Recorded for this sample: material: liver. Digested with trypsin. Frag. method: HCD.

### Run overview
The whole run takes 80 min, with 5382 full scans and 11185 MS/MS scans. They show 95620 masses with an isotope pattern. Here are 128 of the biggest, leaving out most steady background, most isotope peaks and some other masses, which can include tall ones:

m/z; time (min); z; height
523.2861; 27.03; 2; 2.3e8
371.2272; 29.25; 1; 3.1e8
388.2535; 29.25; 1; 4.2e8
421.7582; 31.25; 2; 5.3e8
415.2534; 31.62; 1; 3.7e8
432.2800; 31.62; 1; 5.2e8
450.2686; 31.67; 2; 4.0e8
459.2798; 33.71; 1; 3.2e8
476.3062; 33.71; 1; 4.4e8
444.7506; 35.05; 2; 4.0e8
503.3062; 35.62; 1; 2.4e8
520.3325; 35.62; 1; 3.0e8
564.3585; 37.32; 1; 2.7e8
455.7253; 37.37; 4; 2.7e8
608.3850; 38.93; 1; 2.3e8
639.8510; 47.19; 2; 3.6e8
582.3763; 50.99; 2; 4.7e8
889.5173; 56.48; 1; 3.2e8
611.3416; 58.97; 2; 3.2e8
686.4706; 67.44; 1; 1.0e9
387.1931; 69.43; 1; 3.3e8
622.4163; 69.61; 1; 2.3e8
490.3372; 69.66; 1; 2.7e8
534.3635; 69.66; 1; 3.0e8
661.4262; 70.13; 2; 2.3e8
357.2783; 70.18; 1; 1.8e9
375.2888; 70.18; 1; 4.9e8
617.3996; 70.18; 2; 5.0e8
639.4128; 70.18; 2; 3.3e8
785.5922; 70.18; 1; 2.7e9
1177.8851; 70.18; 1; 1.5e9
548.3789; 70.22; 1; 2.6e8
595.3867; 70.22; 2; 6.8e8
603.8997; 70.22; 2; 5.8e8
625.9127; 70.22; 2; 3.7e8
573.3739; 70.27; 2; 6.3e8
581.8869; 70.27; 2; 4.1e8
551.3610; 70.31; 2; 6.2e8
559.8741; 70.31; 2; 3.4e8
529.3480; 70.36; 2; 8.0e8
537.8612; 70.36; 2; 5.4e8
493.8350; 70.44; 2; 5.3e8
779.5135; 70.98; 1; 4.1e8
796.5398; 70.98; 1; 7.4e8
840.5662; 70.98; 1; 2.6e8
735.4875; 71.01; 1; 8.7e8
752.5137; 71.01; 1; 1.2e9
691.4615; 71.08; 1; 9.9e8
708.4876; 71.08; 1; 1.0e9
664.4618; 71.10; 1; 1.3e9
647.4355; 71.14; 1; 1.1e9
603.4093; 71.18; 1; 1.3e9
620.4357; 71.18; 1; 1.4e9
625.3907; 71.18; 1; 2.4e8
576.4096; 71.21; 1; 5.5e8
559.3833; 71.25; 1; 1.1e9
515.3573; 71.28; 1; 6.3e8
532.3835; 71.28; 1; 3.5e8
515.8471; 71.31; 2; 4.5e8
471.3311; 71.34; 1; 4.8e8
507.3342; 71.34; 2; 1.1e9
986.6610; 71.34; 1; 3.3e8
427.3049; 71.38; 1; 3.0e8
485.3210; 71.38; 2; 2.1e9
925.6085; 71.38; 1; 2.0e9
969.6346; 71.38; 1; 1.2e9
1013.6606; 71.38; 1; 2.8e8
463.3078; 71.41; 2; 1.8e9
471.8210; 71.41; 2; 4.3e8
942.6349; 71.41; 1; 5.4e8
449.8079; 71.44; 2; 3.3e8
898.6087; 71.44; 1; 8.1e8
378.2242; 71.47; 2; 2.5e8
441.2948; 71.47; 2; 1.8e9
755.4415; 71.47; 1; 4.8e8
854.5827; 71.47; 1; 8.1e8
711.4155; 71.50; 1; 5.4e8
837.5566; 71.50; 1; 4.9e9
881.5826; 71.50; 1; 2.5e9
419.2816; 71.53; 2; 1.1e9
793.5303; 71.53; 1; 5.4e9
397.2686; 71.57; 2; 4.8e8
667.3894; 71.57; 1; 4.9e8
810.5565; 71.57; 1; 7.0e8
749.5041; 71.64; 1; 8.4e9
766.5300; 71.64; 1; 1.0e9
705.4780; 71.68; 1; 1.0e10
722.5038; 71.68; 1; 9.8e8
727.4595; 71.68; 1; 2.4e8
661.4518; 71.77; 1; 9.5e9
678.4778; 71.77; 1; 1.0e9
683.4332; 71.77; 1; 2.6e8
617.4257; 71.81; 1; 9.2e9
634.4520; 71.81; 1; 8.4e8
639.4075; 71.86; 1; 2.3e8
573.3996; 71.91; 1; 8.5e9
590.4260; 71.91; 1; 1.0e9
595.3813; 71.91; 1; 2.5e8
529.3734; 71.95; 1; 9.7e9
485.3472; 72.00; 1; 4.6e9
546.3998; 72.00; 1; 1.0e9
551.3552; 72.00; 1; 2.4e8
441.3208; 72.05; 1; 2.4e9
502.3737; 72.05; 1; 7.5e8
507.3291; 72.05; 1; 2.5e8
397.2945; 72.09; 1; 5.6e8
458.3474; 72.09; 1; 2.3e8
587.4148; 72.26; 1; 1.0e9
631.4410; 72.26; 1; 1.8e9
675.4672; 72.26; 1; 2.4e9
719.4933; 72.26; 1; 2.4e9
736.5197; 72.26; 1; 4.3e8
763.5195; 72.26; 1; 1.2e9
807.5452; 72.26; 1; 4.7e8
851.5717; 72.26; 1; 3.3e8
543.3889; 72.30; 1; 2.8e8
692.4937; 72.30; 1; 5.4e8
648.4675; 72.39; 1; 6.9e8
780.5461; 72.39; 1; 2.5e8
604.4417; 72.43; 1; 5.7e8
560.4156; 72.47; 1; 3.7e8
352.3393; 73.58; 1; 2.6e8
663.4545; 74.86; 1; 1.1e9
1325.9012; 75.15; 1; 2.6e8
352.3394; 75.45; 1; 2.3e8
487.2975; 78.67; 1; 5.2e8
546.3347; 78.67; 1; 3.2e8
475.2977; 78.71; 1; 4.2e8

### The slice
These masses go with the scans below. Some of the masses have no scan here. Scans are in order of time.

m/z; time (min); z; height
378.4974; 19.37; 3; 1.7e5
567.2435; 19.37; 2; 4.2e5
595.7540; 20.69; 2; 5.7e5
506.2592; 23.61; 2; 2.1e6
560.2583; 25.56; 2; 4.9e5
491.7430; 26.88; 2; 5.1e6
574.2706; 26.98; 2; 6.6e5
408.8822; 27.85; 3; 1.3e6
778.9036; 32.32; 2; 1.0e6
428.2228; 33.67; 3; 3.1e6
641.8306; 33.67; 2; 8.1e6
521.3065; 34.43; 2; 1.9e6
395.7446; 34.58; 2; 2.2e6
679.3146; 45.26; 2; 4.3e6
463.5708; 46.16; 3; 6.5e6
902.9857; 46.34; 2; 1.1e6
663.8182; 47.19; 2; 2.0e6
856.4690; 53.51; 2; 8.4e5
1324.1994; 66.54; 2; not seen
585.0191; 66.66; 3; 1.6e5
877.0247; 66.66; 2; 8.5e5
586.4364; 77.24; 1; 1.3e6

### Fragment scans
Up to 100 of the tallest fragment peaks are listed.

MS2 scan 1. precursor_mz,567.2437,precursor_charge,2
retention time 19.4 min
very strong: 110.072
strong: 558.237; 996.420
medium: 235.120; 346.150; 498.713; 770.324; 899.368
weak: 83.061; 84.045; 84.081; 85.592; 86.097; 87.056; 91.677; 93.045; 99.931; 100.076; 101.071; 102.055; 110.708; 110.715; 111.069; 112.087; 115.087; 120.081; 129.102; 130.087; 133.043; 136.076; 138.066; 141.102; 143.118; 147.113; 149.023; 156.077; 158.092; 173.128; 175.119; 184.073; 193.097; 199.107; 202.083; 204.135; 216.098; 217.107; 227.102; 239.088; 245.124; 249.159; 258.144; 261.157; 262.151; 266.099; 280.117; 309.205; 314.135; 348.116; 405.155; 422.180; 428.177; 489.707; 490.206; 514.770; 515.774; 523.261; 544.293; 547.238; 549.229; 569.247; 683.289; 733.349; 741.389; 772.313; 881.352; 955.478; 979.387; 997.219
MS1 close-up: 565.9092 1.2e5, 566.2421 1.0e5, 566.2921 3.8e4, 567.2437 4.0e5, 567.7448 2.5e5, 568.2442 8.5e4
Ion assignments: 175.12 (y(1) +R), 262.15 (y(2) +S), 422.18 (y(3) +C(cam)), 569.25 (y(4) +F), 683.29 (y(5) +N), 770.32 (y(6) +S), 899.37 (y(7) +E), 996.42 (y(8) +P), 498.71 (y(8)²⁺), 235.12 (b(2) +HP), 158.09 (y(1)-NH3), 245.12 (y(2)-NH3), 405.16 (y(3)-NH3), 881.35 (y(7)-H2O), 979.39 (y(8)-NH3), 489.71 (y(8)-H2O²⁺), 490.21 (y(8)-NH3²⁺), 217.11 (b(2)-H2O), 346.15 (b(3)-H2O), 558.24 (p-H2O²⁺), 184.07 (internal SN-H2O), 199.11 (internal PE-CO), 202.08 (internal SN), 227.10 (internal PE), 314.14 (internal PES), 428.18 (internal PESN), 84.05 (immonium E-H2O), 87.06 (immonium N), 102.06 (immonium E), 110.07 (immonium H), 112.09 (immonium R-NH3), 120.08 (immonium F), 133.04 (immonium C(cam))
Sequence: HPESNFC(cam)SR
Posterior probability: 0.99

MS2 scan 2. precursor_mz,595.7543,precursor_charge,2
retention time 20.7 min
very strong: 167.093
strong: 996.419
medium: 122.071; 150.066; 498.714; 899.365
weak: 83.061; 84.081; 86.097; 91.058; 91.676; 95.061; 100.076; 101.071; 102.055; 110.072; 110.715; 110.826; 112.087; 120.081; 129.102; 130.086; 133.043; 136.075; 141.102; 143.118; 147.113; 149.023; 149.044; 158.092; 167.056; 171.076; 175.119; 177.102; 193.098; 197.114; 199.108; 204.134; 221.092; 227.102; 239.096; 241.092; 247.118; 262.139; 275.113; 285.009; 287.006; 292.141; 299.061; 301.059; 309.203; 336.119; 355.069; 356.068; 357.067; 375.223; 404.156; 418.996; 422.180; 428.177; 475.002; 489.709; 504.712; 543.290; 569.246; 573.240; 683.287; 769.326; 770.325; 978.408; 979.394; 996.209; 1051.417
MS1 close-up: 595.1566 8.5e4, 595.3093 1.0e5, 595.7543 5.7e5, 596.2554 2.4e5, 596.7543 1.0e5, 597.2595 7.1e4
Against scan 1, the neutral mass is about 57.02 Da heavier. Shared peaks include scan 1's y(1), y(3), y(4), y(5), y(6), y(7), y(8) and y(8)²⁺. Shifted by that mass: that scan's b(2) to 292.14.
Ion assignments: 175.12 (y(1) +R), 422.18 (y(3) +C(cam)S), 569.25 (y(4) +F), 683.29 (y(5) +N), 770.33 (y(6) +S), 899.37 (y(7) +E), 996.42 (y(8) +P), 498.71 (y(8)²⁺), 292.14 (b(2) +(cam)-HP), 769.33 (b(6)), 158.09 (y(1)-NH3), 978.41 (y(8)-H2O), 979.39 (y(8)-NH3), 489.71 (y(8)-H2O²⁺), 167.09 (a(1)), 199.11 (internal PE-CO), 227.10 (internal PE), 428.18 (internal PESN), 102.06 (immonium E), 110.07 (immonium H), 112.09 (immonium R-NH3), 120.08 (immonium F), 133.04 (immonium C(cam))
Sequence: (cam)-HPESNFC(cam)SR
Posterior probability: 0.75
Other contenders: H(cam)PESNFC(cam)SR (0.15)

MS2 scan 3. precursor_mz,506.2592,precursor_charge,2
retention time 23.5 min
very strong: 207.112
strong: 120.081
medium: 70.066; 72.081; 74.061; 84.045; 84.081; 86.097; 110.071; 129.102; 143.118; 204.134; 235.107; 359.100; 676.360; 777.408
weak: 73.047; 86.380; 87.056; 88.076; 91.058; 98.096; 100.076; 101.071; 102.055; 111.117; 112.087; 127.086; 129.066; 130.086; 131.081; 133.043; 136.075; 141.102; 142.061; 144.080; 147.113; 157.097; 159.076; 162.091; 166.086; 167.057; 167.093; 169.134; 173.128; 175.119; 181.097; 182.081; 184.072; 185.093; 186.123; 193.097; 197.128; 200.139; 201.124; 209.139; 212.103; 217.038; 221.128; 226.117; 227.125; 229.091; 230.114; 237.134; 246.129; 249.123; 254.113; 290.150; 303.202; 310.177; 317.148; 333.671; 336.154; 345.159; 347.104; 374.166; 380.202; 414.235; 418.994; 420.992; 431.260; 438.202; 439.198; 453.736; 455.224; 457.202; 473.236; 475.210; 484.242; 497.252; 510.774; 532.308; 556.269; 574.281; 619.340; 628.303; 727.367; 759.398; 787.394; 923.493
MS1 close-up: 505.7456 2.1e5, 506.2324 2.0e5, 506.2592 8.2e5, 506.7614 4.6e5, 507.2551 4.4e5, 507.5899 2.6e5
Ion assignments: 147.11 (y(1) +K), 204.13 (y(2) +G), 303.20 (y(3) +V), 431.26 (y(4) +Q), 532.31 (y(5) +T), 619.34 (y(6) +S), 310.18 (y(6)²⁺), 676.36 (y(7) +G), 777.41 (y(8) +T), 235.11 (b(2) +SF), 336.15 (b(3) +T), 129.10 (y(1)-H2O), 130.09 (y(1)-NH3), 186.12 (y(2)-H2O), 414.24 (y(4)-NH3), 759.40 (y(8)-H2O), 380.20 (y(8)-H2O²⁺), 453.74 (y(9)-H2O²⁺), 207.11 (a(2)), 497.25 (p-H2O²⁺), 131.08 (internal TG-CO), 157.10 (internal VG), 159.08 (internal TG), 212.10 (internal TQ-H2O), 221.13 (internal FT-CO), 230.11 (internal TQ), 249.12 (internal FT), 317.15 (internal STQ), 374.17 (internal GSTQ), 72.08 (immonium V), 74.06 (immonium T), 84.05 (immonium Q-NH3), 84.08 (immonium K-NH3), 101.07 (immonium Q), 120.08 (immonium F)
Sequence: SFTGSTQVGK
Posterior probability: 0.99

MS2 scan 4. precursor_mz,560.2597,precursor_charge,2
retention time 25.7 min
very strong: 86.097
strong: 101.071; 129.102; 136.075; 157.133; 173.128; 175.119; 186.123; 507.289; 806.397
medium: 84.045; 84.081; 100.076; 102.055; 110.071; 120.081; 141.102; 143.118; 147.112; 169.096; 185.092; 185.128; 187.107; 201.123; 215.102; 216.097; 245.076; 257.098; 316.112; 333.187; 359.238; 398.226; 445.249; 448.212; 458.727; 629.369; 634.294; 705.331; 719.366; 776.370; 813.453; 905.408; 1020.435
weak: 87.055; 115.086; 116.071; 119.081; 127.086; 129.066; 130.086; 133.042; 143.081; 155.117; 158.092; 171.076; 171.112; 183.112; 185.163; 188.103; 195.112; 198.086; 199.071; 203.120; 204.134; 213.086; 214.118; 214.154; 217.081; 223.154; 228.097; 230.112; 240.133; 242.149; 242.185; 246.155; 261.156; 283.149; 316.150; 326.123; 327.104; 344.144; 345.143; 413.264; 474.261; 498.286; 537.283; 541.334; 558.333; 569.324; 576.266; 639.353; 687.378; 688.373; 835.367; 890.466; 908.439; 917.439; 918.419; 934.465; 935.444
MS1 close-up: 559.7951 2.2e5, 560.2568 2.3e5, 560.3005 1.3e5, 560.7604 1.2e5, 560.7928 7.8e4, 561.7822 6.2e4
Ion assignments: 175.12 (y(1) +R), 246.16 (y(2) +A), 359.24 (y(3) +I), 474.26 (y(4) +D), 634.29 (y(5) +C(cam)), 705.33 (y(6) +A), 776.37 (y(7) +A), 905.41 (y(8) +E), 1020.44 (y(9) +N(deam)), 215.10 (b(2) +VN(deam)), 344.14 (b(3) +E), 158.09 (y(1)-NH3), 187.11 (a(2)), 316.15 (a(3)), 316.11 (internal N(deam)EA), 84.05 (immonium E-H2O), 86.10 (immonium L/I), 102.06 (immonium E), 133.04 (immonium C(cam))
Sequence: VN(deam)EAAC(cam)DIAR
Posterior probability: 0.99

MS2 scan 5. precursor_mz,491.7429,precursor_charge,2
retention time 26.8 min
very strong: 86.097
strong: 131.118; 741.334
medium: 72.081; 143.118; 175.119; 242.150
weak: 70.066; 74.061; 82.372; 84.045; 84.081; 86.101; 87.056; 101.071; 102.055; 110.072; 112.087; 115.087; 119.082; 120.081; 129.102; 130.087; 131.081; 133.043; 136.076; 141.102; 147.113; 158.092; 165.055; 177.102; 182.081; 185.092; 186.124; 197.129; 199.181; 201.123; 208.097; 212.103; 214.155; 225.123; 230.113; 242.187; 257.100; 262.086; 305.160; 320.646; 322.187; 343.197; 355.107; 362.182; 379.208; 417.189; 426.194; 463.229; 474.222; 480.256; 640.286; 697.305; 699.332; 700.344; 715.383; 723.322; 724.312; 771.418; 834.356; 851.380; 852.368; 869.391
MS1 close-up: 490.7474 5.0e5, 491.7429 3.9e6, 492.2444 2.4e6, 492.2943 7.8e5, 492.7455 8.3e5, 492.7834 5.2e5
Ion assignments: 175.12 (y(1) +R), 322.19 (y(2) +F), 379.21 (y(3) +G), 480.26 (y(4) +T), 640.29 (y(5) +C(cam)), 320.65 (y(5)²⁺), 741.33 (y(6) +T), 869.39 (y(7) +Q), 242.15 (b(2) +LQ), 343.20 (b(3) +T), 158.09 (y(1)-NH3), 305.16 (y(2)-NH3), 362.18 (y(3)-NH3), 463.23 (y(4)-NH3), 723.32 (y(6)-H2O), 724.31 (y(6)-NH3), 851.38 (y(7)-H2O), 852.37 (y(7)-NH3), 426.19 (y(7)-H2O²⁺), 225.12 (b(2)-NH3), 214.16 (a(2)), 212.10 (internal QT-H2O), 230.11 (internal QT), 262.09 (internal TC(cam)), 74.06 (immonium T), 84.05 (immonium Q-NH3), 86.10 (immonium L/I), 101.07 (immonium Q), 112.09 (immonium R-NH3), 120.08 (immonium F), 133.04 (immonium C(cam))
Sequence: LQTC(cam)TGFR
Posterior probability: 0.99

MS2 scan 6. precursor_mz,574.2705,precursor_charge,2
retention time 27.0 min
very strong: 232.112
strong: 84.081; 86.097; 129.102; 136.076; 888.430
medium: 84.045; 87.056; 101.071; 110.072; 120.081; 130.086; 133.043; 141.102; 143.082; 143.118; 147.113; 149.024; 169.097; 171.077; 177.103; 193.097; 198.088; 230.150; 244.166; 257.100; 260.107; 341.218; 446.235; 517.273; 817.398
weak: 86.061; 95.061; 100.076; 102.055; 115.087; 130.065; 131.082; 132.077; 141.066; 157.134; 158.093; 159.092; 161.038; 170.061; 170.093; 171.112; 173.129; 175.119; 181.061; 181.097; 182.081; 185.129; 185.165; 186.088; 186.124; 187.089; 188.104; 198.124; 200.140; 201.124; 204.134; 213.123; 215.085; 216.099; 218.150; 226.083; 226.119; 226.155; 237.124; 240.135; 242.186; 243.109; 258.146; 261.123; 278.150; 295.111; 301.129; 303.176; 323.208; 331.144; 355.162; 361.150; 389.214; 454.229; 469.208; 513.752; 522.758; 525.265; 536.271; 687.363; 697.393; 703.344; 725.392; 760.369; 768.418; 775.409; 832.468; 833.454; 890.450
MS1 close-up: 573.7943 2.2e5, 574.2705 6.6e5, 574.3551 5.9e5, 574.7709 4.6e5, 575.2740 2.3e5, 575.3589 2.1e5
Ion assignments: 147.11 (y(1) +K), 218.15 (y(2) +A), 389.21 (y(4) +GN), 446.24 (y(5) +G), 517.27 (y(6) +A), 703.34 (y(7) +W), 760.37 (y(8) +G), 817.40 (y(9) +G), 888.43 (y(10) +A), 260.11 (b(2) +C(cam)V), 331.14 (b(3) +A), 129.10 (y(1)-H2O), 130.09 (y(1)-NH3), 200.14 (y(2)-H2O), 201.12 (y(2)-NH3), 133.04 (a(1)), 232.11 (a(2)), 186.09 (internal AGG), 243.11 (internal GNA), 301.13 (internal GGW), 84.08 (immonium K-NH3), 87.06 (immonium N), 159.09 (immonium W)
Sequence: C(cam)VAGGWAGGNAK
Posterior probability: 0.99

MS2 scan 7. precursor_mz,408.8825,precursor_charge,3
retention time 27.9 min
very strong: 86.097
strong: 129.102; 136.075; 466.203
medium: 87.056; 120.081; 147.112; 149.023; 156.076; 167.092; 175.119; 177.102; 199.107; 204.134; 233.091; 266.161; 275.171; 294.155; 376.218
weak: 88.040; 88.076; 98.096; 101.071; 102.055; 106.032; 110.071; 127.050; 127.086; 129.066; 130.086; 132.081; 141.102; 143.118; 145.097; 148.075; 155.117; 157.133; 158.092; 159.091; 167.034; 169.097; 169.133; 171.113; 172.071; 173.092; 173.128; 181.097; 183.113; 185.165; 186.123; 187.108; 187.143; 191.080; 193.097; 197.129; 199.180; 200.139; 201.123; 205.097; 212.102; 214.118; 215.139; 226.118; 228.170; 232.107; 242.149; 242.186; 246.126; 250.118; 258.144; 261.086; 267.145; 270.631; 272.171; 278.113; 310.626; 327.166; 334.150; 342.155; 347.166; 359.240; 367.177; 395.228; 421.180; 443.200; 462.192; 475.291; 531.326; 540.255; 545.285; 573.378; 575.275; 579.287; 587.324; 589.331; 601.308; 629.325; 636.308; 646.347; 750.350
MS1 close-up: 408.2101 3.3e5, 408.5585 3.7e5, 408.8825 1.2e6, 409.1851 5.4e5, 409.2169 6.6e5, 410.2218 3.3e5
Ion assignments: 147.11 (y(1) +K), 204.13 (y(2) +G), 275.17 (y(3) +A), 376.22 (y(4) +T), 475.29 (y(5) +V), 589.33 (y(6) +N), 646.35 (y(7) +G), 294.16 (b(2) +(cam)-HV), 466.20 (b(4) +GD), 579.29 (b(5) +L), 636.31 (b(6) +G), 750.35 (b(7) +N), 129.10 (y(1)-H2O), 130.09 (y(1)-NH3), 186.12 (y(2)-H2O), 187.11 (y(2)-NH3), 258.14 (y(3)-NH3), 629.33 (y(7)-NH3), 167.09 (a(1)), 266.16 (a(2)), 101.07 (internal AG-CO), 129.07 (internal AG), 143.12 (internal LG-CO), 145.10 (internal TA-CO), 171.11 (internal LG), 172.07 (internal GN), 173.09 (internal TA), 173.13 (internal VT-CO), 183.11 (internal VT-H2O), 201.12 (internal VT), 214.12 (internal NV), 86.10 (immonium L/I), 87.06 (immonium N), 88.04 (immonium D), 110.07 (immonium H)
Sequence: (cam)-HVGDLGNVTAGK
Posterior probability: 0.60
Other contenders: H(cam)VGDLGNVTAGK (0.15); anything else (0.25)

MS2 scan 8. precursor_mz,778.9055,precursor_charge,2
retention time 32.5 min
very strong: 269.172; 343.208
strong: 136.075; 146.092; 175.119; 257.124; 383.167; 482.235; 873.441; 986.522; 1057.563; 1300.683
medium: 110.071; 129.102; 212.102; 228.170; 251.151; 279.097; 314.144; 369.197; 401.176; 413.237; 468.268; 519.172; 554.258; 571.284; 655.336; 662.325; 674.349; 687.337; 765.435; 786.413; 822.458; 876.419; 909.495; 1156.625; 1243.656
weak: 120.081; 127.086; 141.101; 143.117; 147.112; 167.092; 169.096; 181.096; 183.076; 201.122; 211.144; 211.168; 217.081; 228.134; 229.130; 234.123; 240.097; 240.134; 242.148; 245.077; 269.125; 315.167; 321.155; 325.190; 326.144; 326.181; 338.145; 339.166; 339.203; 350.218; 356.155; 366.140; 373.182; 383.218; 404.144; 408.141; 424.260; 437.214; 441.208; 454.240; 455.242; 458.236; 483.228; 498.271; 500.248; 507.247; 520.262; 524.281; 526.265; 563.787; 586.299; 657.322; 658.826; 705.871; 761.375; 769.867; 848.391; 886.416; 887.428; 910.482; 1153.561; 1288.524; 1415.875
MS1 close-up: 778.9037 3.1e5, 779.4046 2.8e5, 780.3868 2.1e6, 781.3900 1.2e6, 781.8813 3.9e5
Ion assignments: 175.12 (y(1) +R), 343.21 (y(3) +PA), 458.24 (y(4) +D), 586.30 (y(5) +Q), 687.34 (y(6) +T), 786.41 (y(7) +V), 873.44 (y(8) +S), 986.52 (y(9) +L), 1057.56 (y(10) +A), 1156.63 (y(11) +V), 1243.66 (y(12) +S), 1300.68 (y(13) +G), 257.12 (b(2) +(cam)-AQ), 314.14 (b(3) +G), 401.18 (b(4) +S), 500.25 (b(5) +V), 571.28 (b(6) +A), 326.18 (y(3)-NH3), 441.21 (y(4)-NH3), 705.87 (y(14)-H2O²⁺), 240.10 (b(2)-NH3), 383.17 (b(4)-H2O), 482.24 (b(5)-H2O), 554.26 (b(6)-NH3), 229.13 (a(2)), 373.18 (a(4)), 141.10 (internal PA-CO), 169.10 (internal PA), 201.12 (internal LS), 315.17 (internal GSVA)
Sequence: (cam)-AQGSVALSVTQDPAR
Posterior probability: 0.65
Other contenders: anything else (0.35)

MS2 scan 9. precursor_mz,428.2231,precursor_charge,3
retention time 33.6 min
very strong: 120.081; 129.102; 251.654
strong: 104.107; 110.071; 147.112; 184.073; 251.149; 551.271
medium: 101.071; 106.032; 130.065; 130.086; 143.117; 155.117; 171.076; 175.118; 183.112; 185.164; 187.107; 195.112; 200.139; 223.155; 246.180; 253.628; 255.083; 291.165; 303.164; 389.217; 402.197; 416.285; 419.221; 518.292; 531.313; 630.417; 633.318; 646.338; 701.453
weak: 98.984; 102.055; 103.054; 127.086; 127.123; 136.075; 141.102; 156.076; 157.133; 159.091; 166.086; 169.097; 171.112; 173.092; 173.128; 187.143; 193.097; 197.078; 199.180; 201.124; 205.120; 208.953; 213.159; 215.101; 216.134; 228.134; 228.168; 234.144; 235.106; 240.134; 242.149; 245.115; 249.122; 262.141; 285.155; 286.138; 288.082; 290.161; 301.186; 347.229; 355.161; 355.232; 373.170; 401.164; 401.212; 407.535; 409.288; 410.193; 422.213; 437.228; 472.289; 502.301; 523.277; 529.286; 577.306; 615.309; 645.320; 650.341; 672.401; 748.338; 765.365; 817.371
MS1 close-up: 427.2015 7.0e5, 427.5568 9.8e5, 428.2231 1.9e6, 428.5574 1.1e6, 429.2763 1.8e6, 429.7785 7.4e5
Ion assignments: 147.11 (y(1) +K), 234.14 (y(2) +S), 291.17 (y(3) +G), 419.22 (y(4) +Q), 518.29 (y(5) +V), 633.32 (y(6) +D), 251.15 (b(2) +HL), 437.23 (b(3) +W), 551.27 (b(4) +N), 650.34 (b(5) +V), 765.37 (b(6) +D), 129.10 (y(1)-H2O), 130.09 (y(1)-NH3), 216.13 (y(2)-H2O), 401.21 (y(4)-H2O), 402.20 (y(4)-NH3), 615.31 (y(6)-H2O), 748.34 (b(6)-NH3), 223.16 (a(2)), 523.28 (a(4)), 422.21 (p-H2O³⁺), 285.16 (internal VQG), 101.07 (immonium Q), 110.07 (immonium H), 159.09 (immonium W)
Sequence: HLWNVDVQGSK
Posterior probability: 0.99

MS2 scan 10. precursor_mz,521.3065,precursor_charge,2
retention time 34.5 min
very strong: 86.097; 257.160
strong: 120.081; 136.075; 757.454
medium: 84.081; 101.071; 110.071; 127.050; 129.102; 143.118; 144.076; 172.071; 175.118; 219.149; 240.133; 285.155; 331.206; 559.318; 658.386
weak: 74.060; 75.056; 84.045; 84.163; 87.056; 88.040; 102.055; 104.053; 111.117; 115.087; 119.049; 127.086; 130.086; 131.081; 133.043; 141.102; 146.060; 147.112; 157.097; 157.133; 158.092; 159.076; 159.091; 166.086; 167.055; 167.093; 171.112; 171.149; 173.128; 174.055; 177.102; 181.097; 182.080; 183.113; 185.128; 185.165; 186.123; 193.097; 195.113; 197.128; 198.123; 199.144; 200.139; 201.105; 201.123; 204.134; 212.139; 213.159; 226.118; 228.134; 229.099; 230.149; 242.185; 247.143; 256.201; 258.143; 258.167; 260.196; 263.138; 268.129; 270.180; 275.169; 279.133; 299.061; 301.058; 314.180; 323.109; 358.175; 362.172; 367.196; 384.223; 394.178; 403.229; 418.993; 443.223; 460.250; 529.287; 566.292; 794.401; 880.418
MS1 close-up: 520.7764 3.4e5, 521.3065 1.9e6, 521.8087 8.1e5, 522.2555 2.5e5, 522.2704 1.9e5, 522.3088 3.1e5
Ion assignments: 175.12 (y(1) +R), 331.21 (y(3) +GV), 460.25 (y(4) +E), 559.32 (y(5) +V), 658.39 (y(6) +V), 757.45 (y(7) +V), 172.07 (b(1) +(cam)-N), 285.16 (b(2) +I), 384.22 (b(3) +V), 158.09 (y(1)-NH3), 314.18 (y(3)-NH3), 443.22 (y(4)-NH3), 268.13 (b(2)-NH3), 367.20 (b(3)-NH3), 144.08 (a(1)), 257.16 (a(2)), 129.10 (internal GV-CO), 157.10 (internal GV), 171.15 (internal VV-CO), 185.17 (internal IV-CO), 199.14 (internal VV), 213.16 (internal IV), 84.05 (immonium E-H2O), 86.10 (immonium L/I), 87.06 (immonium N), 102.06 (immonium E)
Sequence: (cam)-NIVVVEGVR
Posterior probability: 0.85
Other contenders: anything else (0.15)

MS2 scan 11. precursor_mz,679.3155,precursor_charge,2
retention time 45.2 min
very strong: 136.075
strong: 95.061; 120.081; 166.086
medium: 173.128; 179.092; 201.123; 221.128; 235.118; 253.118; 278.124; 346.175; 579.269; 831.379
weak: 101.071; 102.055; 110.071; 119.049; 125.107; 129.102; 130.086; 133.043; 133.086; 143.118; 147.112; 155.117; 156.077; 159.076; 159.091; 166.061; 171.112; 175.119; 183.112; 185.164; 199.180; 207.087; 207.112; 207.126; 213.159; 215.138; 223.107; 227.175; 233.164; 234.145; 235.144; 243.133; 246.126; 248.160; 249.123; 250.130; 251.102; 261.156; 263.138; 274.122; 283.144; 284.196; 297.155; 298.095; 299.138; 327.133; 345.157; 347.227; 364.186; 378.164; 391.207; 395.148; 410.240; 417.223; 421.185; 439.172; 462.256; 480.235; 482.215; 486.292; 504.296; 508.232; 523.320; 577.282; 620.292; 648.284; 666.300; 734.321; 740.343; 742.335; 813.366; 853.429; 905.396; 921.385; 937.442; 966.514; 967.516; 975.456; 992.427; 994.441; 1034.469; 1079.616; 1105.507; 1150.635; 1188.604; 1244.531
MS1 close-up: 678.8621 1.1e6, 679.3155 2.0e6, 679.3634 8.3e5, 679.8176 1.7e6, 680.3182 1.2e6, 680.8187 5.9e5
Ion assignments: 166.09 (y(1) +F), 253.12 (y(2) +S), 734.32 (y(6)), 831.38 (y(7) +P), 994.44 (y(8) +Y), 1244.53 (y(10) +SY), 201.12 (b(2) +LS), 364.19 (b(3) +Y), 921.39 (b(7)), 1034.47 (b(8) +L), 1105.51 (b(9) +A), 813.37 (y(7)-H2O), 183.11 (b(2)-H2O), 346.18 (b(3)-H2O), 173.13 (a(2)), 159.08 (internal AS), 223.11 (internal SY-CO), 235.12 (internal PH), 246.13 (internal C(cam)L-CO), 251.10 (internal SY), 274.12 (internal C(cam)L), 298.10 (internal HC(cam)), 299.14 (internal YY-CO), 327.13 (internal YY), 345.16 (internal C(cam)LA), 395.15 (internal PHC(cam)), 482.22 (internal HC(cam)LA), 508.23 (internal PHC(cam)L), 579.27 (internal PHC(cam)LA), 666.30 (internal PHC(cam)LAS), 110.07 (immonium H), 120.08 (immonium F), 133.04 (immonium C(cam)), 136.08 (immonium Y)
Sequence: LSYYPHC(cam)LASF
Posterior probability: 0.99

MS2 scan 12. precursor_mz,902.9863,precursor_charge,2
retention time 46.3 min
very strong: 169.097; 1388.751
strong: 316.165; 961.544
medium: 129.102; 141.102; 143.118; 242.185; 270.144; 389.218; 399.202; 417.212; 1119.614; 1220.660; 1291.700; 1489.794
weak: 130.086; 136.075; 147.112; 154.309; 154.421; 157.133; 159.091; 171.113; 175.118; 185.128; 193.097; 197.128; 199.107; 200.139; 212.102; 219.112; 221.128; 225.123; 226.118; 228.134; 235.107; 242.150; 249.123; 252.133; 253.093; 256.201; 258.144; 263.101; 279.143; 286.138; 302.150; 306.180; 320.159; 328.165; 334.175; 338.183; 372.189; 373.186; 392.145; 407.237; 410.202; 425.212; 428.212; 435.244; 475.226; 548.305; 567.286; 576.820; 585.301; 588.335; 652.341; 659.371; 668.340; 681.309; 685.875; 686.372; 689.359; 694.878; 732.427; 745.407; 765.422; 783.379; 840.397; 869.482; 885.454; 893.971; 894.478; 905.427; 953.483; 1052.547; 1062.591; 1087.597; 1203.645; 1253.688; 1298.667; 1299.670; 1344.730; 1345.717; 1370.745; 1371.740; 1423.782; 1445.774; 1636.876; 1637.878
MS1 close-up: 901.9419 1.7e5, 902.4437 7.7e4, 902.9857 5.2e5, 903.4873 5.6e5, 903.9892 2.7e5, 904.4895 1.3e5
Ion assignments: 175.12 (y(1) +R), 338.18 (y(2) +Y), 425.21 (y(3) +S), 652.34 (y(6) +GGL), 765.42 (y(7) +L), 961.54 (y(9) +PV), 1062.59 (y(10) +T), 1119.61 (y(11) +G), 1220.66 (y(12) +T), 1291.70 (y(13) +A), 1388.75 (y(14) +P), 694.88 (y(14)²⁺), 1489.79 (y(15) +T), 745.41 (y(15)²⁺), 1636.88 (y(16) +F), 169.10 (b(2) +PA), 316.17 (b(3) +F), 417.21 (b(4) +T), 585.30 (b(6) +PA), 1370.75 (y(14)-H2O), 685.88 (y(14)-H2O²⁺), 686.37 (y(14)-NH3²⁺), 399.20 (b(4)-H2O), 567.29 (b(6)-H2O), 668.34 (b(7)-H2O), 141.10 (a(2)), 389.22 (a(4)), 893.97 (p-H2O²⁺), 143.12 (internal LG-CO), 171.11 (internal LG), 197.13 (internal PV), 199.11 (internal TP), 219.11 (internal AF), 221.13 (internal FT-CO), 228.13 (internal LGG), 249.12 (internal FT), 252.13 (internal TPA-H2O), 258.14 (internal GLS), 270.14 (internal TPA), 302.15 (internal AFT-H2O), 320.16 (internal AFT), 428.21 (internal PATGT), 136.08 (immonium Y), 894.48 (p-H2O²⁺ iso1), 1371.74 (y(14)-H2O iso1), 1637.88 (y(16) iso1)
Sequence: PAFTPATGTPVLGGLSYR
Posterior probability: 0.99

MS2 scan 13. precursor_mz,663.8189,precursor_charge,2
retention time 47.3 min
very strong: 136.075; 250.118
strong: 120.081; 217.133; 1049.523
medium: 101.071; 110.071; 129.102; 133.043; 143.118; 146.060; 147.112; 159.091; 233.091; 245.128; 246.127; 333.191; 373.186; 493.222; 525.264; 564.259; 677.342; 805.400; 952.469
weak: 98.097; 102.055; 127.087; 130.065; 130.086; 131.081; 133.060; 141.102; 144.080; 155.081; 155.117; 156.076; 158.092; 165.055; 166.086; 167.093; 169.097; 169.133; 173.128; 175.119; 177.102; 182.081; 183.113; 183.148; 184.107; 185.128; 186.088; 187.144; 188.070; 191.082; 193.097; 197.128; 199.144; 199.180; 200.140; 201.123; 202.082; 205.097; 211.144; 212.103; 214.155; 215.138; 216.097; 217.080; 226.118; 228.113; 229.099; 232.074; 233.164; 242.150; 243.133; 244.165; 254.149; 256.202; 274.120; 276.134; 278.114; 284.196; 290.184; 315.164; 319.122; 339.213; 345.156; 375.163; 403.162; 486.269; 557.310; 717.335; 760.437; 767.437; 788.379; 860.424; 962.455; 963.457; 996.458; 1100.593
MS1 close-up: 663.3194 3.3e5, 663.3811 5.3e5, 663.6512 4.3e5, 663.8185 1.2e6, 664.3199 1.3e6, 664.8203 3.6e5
Ion assignments: 147.11 (y(1) +K), 333.19 (y(2) +W), 493.22 (y(3) +C(cam)), 564.26 (y(4) +A), 677.34 (y(5) +I), 805.40 (y(6) +Q), 952.47 (y(7) +F), 1049.52 (y(8) +P), 525.26 (y(8)²⁺), 278.11 (b(2) +NY), 375.16 (b(3) +P), 129.10 (y(1)-H2O), 130.09 (y(1)-NH3), 788.38 (y(6)-NH3), 250.12 (a(2)), 185.13 (internal IA), 214.16 (internal QI-CO), 217.13 (internal PF-CO), 232.07 (internal AC(cam)), 242.15 (internal QI), 245.13 (internal PF), 276.13 (internal FQ), 345.16 (internal IAC(cam)), 373.19 (internal PFQ), 486.27 (internal PFQI), 557.31 (internal PFQIA), 717.34 (internal PFQIAC(cam)), 101.07 (immonium Q), 120.08 (immonium F), 133.04 (immonium C(cam)), 136.08 (immonium Y), 159.09 (immonium W)
Sequence: NYPFQIAC(cam)WK
Posterior probability: 0.99

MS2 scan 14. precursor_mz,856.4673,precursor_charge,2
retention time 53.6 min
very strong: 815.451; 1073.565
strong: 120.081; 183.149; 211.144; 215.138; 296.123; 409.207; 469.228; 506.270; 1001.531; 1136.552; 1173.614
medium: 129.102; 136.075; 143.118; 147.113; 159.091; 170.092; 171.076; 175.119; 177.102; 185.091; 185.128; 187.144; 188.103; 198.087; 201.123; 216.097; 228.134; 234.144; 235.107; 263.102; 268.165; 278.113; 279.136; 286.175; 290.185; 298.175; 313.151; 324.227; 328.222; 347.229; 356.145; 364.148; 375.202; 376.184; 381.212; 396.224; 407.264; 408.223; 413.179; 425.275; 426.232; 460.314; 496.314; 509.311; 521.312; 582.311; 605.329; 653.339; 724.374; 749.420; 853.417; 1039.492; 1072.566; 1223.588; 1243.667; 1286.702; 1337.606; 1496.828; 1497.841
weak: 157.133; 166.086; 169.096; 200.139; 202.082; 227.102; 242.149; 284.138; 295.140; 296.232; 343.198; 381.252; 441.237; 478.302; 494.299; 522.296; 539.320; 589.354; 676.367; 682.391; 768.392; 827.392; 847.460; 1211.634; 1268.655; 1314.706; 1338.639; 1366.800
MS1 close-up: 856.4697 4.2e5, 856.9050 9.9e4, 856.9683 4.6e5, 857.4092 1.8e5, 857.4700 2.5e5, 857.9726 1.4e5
Ion assignments: 147.11 (y(1) +K), 234.14 (y(2) +S), 347.23 (y(3) +I), 460.31 (y(4) +L), 589.35 (y(5) +E), 815.45 (y(7) +PE), 408.22 (y(7)²⁺), 1001.53 (y(8) +W), 1072.57 (y(9) +A), 1173.61 (y(10) +T), 1286.70 (y(11) +I), 1496.83 (y(13) +PL), 216.10 (b(2) +QS), 313.15 (b(3) +P), 426.23 (b(4) +L), 539.32 (b(5) +I), 129.10 (y(1)-H2O), 198.09 (b(2)-H2O), 295.14 (b(3)-H2O), 296.12 (b(3)-NH3), 409.21 (b(4)-NH3), 521.31 (b(5)-H2O), 522.30 (b(5)-NH3), 188.10 (a(2)), 847.46 (p-H2O²⁺), 268.17 (internal ITA-H2O), 286.18 (internal ITA), 298.18 (internal SPL), 324.23 (internal PLI), 328.22 (internal LIT), 356.15 (internal PEE), 413.18 (internal WPE), 425.28 (internal PLIT), 469.23 (internal PEEL), 496.31 (internal PLITA), 582.31 (internal PEELI), 682.39 (internal PLITAW), 159.09 (immonium W), 1497.84 (y(13) iso1)
Sequence: QSPLITAWPEELISK
Posterior probability: 0.99

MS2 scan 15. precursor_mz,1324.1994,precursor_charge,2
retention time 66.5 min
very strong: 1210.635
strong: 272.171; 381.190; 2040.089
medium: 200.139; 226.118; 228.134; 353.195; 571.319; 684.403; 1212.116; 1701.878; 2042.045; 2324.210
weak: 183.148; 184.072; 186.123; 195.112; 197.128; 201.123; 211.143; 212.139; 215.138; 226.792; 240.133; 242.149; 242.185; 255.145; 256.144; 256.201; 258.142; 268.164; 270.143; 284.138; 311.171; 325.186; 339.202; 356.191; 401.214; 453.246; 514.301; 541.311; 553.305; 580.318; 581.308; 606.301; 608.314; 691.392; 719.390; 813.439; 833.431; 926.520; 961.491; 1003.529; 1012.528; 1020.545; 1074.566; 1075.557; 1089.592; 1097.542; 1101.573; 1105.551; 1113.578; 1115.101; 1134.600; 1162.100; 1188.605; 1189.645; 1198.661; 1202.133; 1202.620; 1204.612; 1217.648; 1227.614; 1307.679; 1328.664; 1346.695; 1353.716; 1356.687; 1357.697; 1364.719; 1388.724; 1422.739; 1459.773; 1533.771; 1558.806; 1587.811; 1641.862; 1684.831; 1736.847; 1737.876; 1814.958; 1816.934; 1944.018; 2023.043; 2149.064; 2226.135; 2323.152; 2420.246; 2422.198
Ion assignments: 272.17 (y(2) +PR), 401.21 (y(3) +E), 514.30 (y(4) +L), 571.32 (y(5) +G), 684.40 (y(6) +I), 813.44 (y(7) +E), 926.52 (y(8) +L), 1089.59 (y(9) +Y), 1217.65 (y(10) +Q), 1346.70 (y(11) +E), 1459.77 (y(12) +L), 1587.81 (y(13) +Q), 1701.88 (y(14) +N), 1814.96 (y(15) +L), 2040.09 (y(17) +PQ), 1020.55 (y(17)²⁺), 2226.14 (y(18) +W), 1113.58 (y(18)²⁺), 1162.10 (y(19)²⁺ +P), 2420.25 (y(20) +P), 1210.64 (y(20)²⁺), 228.13 (b(2) +(cam)-GL), 325.19 (b(3) +P), 608.31 (b(5) +PW), 833.43 (b(7) +PQ), 1188.61 (b(10) +LNQ), 1558.81 (b(13) +LEQ), 255.15 (y(2)-NH3), 553.31 (y(5)-H2O), 1328.66 (y(11)-H2O), 1684.83 (y(14)-NH3), 2023.04 (y(17)-NH3), 1202.13 (y(20)-NH3²⁺), 1816.93 (b(15)-H2O), 200.14 (a(2)), 580.32 (a(5)), 183.15 (internal LP-CO), 195.11 (internal PP), 211.14 (internal LP), 226.12 (internal PQ), 242.15 (internal QL), 256.14 (internal PW-CO), 284.14 (internal PW), 339.20 (internal PQL), 356.19 (internal QLN), 381.19 (internal PPW), 453.25 (internal PQLN), 606.30 (internal PPWPQ), 719.39 (internal PPWPQL)
Sequence: (cam)-GLPPWPQLNQLEQYLEIGLEPR
Posterior probability: 0.70
Other contenders: anything else (0.30)

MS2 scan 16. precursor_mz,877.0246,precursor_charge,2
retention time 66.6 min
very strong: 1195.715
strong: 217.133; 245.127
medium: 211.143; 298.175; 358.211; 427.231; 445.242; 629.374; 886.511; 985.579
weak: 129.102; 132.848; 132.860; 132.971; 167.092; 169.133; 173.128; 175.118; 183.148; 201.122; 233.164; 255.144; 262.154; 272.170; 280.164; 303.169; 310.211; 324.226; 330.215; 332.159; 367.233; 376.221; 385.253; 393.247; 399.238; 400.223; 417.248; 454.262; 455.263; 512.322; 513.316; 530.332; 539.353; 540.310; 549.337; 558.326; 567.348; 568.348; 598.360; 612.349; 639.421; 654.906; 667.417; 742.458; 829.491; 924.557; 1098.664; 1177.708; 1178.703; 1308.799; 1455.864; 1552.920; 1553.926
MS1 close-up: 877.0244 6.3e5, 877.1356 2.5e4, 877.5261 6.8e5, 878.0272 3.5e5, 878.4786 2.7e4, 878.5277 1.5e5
Ion assignments: 175.12 (y(1) +R), 272.17 (y(2) +P), 385.25 (y(3) +L), 629.37 (y(5) +PF), 742.46 (y(6) +L), 829.49 (y(7) +S), 886.51 (y(8) +G), 985.58 (y(9) +V), 1098.66 (y(10) +L), 1195.72 (y(11) +P), 598.36 (y(11)²⁺), 1308.80 (y(12) +L), 654.91 (y(12)²⁺), 1455.86 (y(13) +F), 1552.92 (y(14) +P), 201.12 (b(2) +SL), 298.18 (b(3) +P), 445.24 (b(4) +F), 558.33 (b(5) +L), 924.56 (b(9)), 255.14 (y(2)-NH3), 612.35 (y(5)-NH3), 1177.71 (y(11)-H2O), 280.16 (b(3)-H2O), 427.23 (b(4)-H2O), 173.13 (a(2)), 417.25 (a(4)), 530.33 (a(5)), 183.15 (internal LP-CO), 211.14 (internal LP), 217.13 (internal PF-CO), 245.13 (internal PF), 310.21 (internal PLV), 324.23 (internal LPL), 358.21 (internal LPF), 367.23 (internal PLVG), 454.26 (internal PLVGS), 455.26 (internal PFLP), 567.35 (internal PLVGSL), 568.35 (internal PFLPL), 667.42 (internal PFLPLV), 1178.70 (y(11)-H2O iso1), 1553.93 (y(14) iso1)
Sequence: SLPFLPLVGSLPFLPR
Posterior probability: 0.99

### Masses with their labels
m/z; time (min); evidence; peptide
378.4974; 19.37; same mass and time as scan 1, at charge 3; HPESNFC(cam)SR
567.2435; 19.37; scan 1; HPESNFC(cam)SR
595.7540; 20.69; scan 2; (cam)-HPESNFC(cam)SR (site uncertain)
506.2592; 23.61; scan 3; SFTGSTQVGK
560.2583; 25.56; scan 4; VN(deam)EAAC(cam)DIAR
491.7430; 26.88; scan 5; LQTC(cam)TGFR
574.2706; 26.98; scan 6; C(cam)VAGGWAGGNAK
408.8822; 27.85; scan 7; (cam)-HVGDLGNVTAGK (uncertain)
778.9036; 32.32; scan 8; (cam)-AQGSVALSVTQDPAR (uncertain)
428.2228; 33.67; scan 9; HLWNVDVQGSK
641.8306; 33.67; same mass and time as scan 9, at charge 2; HLWNVDVQGSK
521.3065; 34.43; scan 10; (cam)-NIVVVEGVR
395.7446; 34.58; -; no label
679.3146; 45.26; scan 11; LSYYPHC(cam)LASF
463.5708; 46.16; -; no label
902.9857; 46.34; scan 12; PAFTPATGTPVLGGLSYR
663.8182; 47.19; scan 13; NYPFQIAC(cam)WK
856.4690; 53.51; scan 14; QSPLITAWPEELISK
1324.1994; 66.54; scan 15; (cam)-GLPPWPQLNQLEQYLEIGLEPR (uncertain)
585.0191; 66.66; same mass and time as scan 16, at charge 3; SLPFLPLVGSLPFLPR
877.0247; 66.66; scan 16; SLPFLPLVGSLPFLPR
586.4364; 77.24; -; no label